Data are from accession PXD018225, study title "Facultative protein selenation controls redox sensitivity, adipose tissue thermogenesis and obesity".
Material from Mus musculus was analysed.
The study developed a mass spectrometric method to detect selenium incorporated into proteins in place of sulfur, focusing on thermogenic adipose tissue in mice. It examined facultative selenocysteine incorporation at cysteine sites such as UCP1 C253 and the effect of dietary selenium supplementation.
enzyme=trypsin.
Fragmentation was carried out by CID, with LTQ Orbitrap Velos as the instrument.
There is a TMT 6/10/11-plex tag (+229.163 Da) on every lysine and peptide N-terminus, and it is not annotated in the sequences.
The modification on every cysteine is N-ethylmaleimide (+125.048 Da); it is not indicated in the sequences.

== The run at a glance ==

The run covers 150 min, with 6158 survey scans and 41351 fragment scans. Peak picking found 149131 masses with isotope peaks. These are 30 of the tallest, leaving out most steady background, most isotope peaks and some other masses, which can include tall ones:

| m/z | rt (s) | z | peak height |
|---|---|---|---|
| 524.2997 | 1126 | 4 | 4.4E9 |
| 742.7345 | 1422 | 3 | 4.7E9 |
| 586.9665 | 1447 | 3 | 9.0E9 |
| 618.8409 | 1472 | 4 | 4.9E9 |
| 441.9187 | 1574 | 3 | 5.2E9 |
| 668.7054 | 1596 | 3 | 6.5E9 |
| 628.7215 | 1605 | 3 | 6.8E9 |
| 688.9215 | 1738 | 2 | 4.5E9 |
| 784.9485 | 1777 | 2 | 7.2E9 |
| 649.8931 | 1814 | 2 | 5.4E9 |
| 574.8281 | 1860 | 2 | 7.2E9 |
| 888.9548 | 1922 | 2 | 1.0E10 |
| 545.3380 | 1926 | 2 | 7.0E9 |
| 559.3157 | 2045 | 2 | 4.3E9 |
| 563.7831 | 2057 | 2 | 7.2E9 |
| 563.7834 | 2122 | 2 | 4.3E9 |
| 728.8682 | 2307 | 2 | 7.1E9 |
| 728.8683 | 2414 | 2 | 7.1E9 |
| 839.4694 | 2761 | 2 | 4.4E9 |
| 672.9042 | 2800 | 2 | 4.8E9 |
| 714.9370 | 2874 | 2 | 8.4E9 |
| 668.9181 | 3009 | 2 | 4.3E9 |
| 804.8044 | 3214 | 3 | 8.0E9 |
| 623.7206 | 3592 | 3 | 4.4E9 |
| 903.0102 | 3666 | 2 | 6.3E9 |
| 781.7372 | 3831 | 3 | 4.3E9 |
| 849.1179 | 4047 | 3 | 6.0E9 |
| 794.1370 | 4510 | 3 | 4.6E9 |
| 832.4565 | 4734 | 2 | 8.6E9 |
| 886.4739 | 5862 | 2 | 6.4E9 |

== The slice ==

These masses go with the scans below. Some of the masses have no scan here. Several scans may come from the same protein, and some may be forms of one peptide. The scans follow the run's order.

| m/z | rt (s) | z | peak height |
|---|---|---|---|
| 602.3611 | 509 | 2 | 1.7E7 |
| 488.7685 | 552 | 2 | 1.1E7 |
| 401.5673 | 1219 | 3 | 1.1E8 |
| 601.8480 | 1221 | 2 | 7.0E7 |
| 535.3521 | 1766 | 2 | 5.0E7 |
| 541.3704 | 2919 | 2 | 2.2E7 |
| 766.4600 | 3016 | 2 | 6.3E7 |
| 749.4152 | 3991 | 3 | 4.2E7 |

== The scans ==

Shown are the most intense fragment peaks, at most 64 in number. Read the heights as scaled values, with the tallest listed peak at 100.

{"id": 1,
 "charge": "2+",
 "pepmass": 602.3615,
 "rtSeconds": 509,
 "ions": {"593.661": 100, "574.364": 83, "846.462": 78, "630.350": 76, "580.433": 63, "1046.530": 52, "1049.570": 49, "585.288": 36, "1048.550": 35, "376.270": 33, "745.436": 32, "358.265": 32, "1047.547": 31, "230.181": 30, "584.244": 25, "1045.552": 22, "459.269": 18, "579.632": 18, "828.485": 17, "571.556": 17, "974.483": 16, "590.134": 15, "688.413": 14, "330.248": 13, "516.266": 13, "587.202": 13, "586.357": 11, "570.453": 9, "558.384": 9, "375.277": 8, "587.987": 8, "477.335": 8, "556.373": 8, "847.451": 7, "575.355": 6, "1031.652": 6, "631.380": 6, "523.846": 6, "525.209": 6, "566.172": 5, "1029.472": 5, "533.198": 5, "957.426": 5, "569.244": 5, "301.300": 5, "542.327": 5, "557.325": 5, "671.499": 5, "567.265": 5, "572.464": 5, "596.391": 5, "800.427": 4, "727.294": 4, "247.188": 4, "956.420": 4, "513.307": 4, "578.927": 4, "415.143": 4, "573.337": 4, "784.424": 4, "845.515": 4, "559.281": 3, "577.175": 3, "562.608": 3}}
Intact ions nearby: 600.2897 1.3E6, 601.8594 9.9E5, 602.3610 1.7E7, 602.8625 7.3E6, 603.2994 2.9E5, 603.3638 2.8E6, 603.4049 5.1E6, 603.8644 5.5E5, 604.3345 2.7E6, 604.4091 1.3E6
Peptide: QTGNPTK
ID confidence: 0.99
Close rivals: none found
Protein: Prenylcysteine oxidase 1 (Pcyox1, Q9CQF9)
Fragment assignments: y1 +K 376.270, y2 +T 477.335, y3 +P 574.364, y4 +N 688.413, y5 +G 745.436, y6 +T 846.462, b2 +QT 459.269, b4 +GN 630.350, y1-H2O 358.265, y3-H2O 556.373, y3-NH3 557.325, y6-H2O 828.485, y6 13C 847.451

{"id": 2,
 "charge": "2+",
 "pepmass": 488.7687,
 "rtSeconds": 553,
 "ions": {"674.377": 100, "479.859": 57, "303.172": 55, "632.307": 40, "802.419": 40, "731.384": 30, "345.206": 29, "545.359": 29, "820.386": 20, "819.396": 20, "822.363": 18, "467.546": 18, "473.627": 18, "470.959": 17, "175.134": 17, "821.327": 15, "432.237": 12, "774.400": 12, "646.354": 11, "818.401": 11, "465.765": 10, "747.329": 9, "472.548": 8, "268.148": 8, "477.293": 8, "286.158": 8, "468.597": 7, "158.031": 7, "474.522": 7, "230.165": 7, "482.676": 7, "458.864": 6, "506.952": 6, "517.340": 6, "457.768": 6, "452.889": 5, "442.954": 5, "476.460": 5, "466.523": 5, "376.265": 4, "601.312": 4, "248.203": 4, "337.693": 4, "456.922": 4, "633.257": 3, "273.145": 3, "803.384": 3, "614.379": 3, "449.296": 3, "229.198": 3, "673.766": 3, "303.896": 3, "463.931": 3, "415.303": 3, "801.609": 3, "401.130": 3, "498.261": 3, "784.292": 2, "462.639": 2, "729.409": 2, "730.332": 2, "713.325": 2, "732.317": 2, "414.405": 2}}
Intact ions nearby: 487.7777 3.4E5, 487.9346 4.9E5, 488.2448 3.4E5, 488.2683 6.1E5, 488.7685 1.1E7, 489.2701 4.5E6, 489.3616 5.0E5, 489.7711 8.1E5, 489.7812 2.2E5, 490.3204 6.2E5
Peptide: DSLEGAR
ID confidence: 0.98
Close rivals: none found
Protein: Dolichol kinase (Dolk, Q8R2Y3)
Fragment assignments: y3 +GAR 303.172, y5^2+ +LE 273.145, b1 +D 345.206, b2 +S 432.237, b4 +LE 674.377, b5 +G 731.384, b6 +A 802.419, y3-NH3 286.158, a3 517.340

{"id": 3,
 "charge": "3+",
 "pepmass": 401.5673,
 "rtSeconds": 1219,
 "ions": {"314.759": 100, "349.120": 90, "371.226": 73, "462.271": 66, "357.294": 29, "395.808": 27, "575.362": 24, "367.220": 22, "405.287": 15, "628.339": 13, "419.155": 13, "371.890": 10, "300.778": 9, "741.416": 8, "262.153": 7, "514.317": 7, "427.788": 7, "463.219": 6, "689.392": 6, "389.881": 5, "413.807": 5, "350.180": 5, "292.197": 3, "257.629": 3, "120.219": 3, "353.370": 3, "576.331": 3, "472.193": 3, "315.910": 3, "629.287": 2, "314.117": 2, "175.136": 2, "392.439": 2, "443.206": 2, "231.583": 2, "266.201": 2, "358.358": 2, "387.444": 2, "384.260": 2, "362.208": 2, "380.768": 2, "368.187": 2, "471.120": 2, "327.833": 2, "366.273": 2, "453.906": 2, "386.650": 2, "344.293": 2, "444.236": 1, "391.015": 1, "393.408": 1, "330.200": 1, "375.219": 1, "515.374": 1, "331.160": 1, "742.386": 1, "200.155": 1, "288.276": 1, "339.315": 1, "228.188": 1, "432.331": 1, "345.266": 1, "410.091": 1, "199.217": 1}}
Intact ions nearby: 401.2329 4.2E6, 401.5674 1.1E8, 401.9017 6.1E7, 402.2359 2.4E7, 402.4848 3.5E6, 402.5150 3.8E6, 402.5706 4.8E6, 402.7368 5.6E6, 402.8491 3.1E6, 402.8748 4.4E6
Peptide: HFNLLSSR
ID confidence: 0.98
Close rivals: none found
Protein: Protein HTATIP2 (Htatip2, Q9Z2G9)
Fragment assignments: y2 +SR 262.153, y4 +LS 462.271, y5 +L 575.362, y6 +N 689.392, b1 +H 367.220, b2 +F 514.317, b3 +N 628.339, b4 +L 741.416, b4^2+ 371.226, y3-H2O 331.160, b4-H2O^2+ 362.208

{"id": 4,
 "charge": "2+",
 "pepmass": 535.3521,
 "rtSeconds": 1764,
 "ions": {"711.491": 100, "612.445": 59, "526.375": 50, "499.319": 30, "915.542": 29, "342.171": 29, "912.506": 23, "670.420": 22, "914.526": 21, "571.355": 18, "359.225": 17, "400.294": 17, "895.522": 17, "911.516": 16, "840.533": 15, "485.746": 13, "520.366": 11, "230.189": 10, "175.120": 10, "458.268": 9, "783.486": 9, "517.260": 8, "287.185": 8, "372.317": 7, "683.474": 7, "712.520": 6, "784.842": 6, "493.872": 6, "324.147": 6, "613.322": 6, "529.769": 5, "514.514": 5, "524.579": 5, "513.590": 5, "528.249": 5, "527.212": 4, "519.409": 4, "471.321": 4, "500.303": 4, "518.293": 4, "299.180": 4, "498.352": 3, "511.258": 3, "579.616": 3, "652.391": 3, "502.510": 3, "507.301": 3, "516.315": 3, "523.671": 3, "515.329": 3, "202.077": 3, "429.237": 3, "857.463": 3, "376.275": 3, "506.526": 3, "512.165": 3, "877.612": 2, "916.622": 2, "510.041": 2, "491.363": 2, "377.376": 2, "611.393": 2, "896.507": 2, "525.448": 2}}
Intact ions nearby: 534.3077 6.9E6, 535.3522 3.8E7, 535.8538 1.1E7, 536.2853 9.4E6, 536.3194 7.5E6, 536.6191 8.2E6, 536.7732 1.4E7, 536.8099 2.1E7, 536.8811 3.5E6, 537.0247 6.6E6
Peptide: GLVLVPSR
ID confidence: 0.99
Close rivals: none found
Protein: Probable ATP-dependent RNA helicase DDX28 (Ddx28, Q9CWT6)
Fragment assignments: y1 +R 175.120, y4 +VPS 458.268, y5 +L 571.355, y6 +V 670.420, y7 +L 783.486, b1 +G 287.185, b4 +LVL 612.445, b5 +V 711.491, y3-NH3 342.171, y6-H2O 652.391

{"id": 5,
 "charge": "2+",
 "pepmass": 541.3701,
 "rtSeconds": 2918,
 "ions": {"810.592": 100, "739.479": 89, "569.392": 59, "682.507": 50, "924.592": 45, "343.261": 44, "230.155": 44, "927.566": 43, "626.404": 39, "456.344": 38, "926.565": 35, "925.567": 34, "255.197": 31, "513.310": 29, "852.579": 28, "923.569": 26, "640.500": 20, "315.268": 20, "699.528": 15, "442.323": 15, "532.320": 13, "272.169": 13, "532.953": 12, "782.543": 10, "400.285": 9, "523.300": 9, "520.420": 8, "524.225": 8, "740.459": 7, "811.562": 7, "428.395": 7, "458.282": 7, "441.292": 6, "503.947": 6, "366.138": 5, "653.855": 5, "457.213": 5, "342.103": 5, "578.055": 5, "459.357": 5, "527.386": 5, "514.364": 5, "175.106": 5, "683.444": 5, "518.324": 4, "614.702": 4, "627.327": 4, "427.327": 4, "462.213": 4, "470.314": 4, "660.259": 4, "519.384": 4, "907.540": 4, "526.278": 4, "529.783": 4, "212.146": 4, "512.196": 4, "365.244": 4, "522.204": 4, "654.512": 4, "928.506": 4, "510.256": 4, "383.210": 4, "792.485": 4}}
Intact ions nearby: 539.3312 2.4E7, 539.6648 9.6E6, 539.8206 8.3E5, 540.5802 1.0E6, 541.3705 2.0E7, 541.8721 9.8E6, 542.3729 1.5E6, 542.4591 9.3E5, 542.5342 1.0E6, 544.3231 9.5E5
Peptide: ILLLQPR
ID confidence: 0.90
Close rivals: none found
Protein: Methylcrotonoyl-CoA carboxylase subunit alpha, mitochondrial (Mccc1, Q99MR8) (or a close relative)
Fragment assignments: y2 +PR 272.169, y4 +LQ 513.310, y5 +L 626.404, y6 +L 739.479, b1 +I 343.261, b2 +L 456.344, b4 +LL 682.507, b5 +Q 810.592, y3-NH3 383.210, a1 315.268, a4 654.512

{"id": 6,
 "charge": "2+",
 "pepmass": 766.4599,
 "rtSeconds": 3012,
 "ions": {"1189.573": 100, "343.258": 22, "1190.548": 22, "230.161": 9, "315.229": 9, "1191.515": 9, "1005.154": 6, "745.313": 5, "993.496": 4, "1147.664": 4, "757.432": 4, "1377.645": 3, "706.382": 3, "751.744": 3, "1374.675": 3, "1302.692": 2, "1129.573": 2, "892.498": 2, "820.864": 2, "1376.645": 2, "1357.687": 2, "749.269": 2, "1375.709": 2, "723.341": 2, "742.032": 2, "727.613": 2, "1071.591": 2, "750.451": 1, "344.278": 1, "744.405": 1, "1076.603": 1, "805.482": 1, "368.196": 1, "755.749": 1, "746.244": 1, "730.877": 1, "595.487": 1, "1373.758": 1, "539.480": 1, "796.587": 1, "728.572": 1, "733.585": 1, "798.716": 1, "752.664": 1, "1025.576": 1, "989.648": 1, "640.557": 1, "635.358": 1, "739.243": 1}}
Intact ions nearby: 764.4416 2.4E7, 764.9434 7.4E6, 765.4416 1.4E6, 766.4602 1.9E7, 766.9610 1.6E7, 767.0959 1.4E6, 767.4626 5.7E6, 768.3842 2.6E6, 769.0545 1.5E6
Peptide: IPVTSVYSAPLR
ID confidence: 0.90
Close rivals: none found
Protein: Sterile alpha motif domain-containing protein 9-like (Samd9l, Q69Z37)
Fragment assignments: y6 706.382, y7 +V 805.482, y8 +S 892.498, b1 +I 343.258, b8 1076.603, b9 +A 1147.664, precursor-H2O^2+ 757.432

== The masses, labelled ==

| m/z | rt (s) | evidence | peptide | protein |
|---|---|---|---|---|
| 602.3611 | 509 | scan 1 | QTGNPTK | Pcyox1 |
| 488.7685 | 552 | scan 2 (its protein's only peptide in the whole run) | DSLEGAR | Dolk (rests on one peptide) |
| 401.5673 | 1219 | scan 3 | HFNLLSSR | Htatip2 |
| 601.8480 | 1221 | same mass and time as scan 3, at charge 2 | HFNLLSSR | Htatip2 |
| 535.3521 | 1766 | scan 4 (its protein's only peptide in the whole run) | GLVLVPSR | Ddx28 (rests on one peptide) |
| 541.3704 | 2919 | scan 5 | ILLLQPR | Mccc1 (or a close relative) |
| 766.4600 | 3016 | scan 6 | IPVTSVYSAPLR | Samd9l |
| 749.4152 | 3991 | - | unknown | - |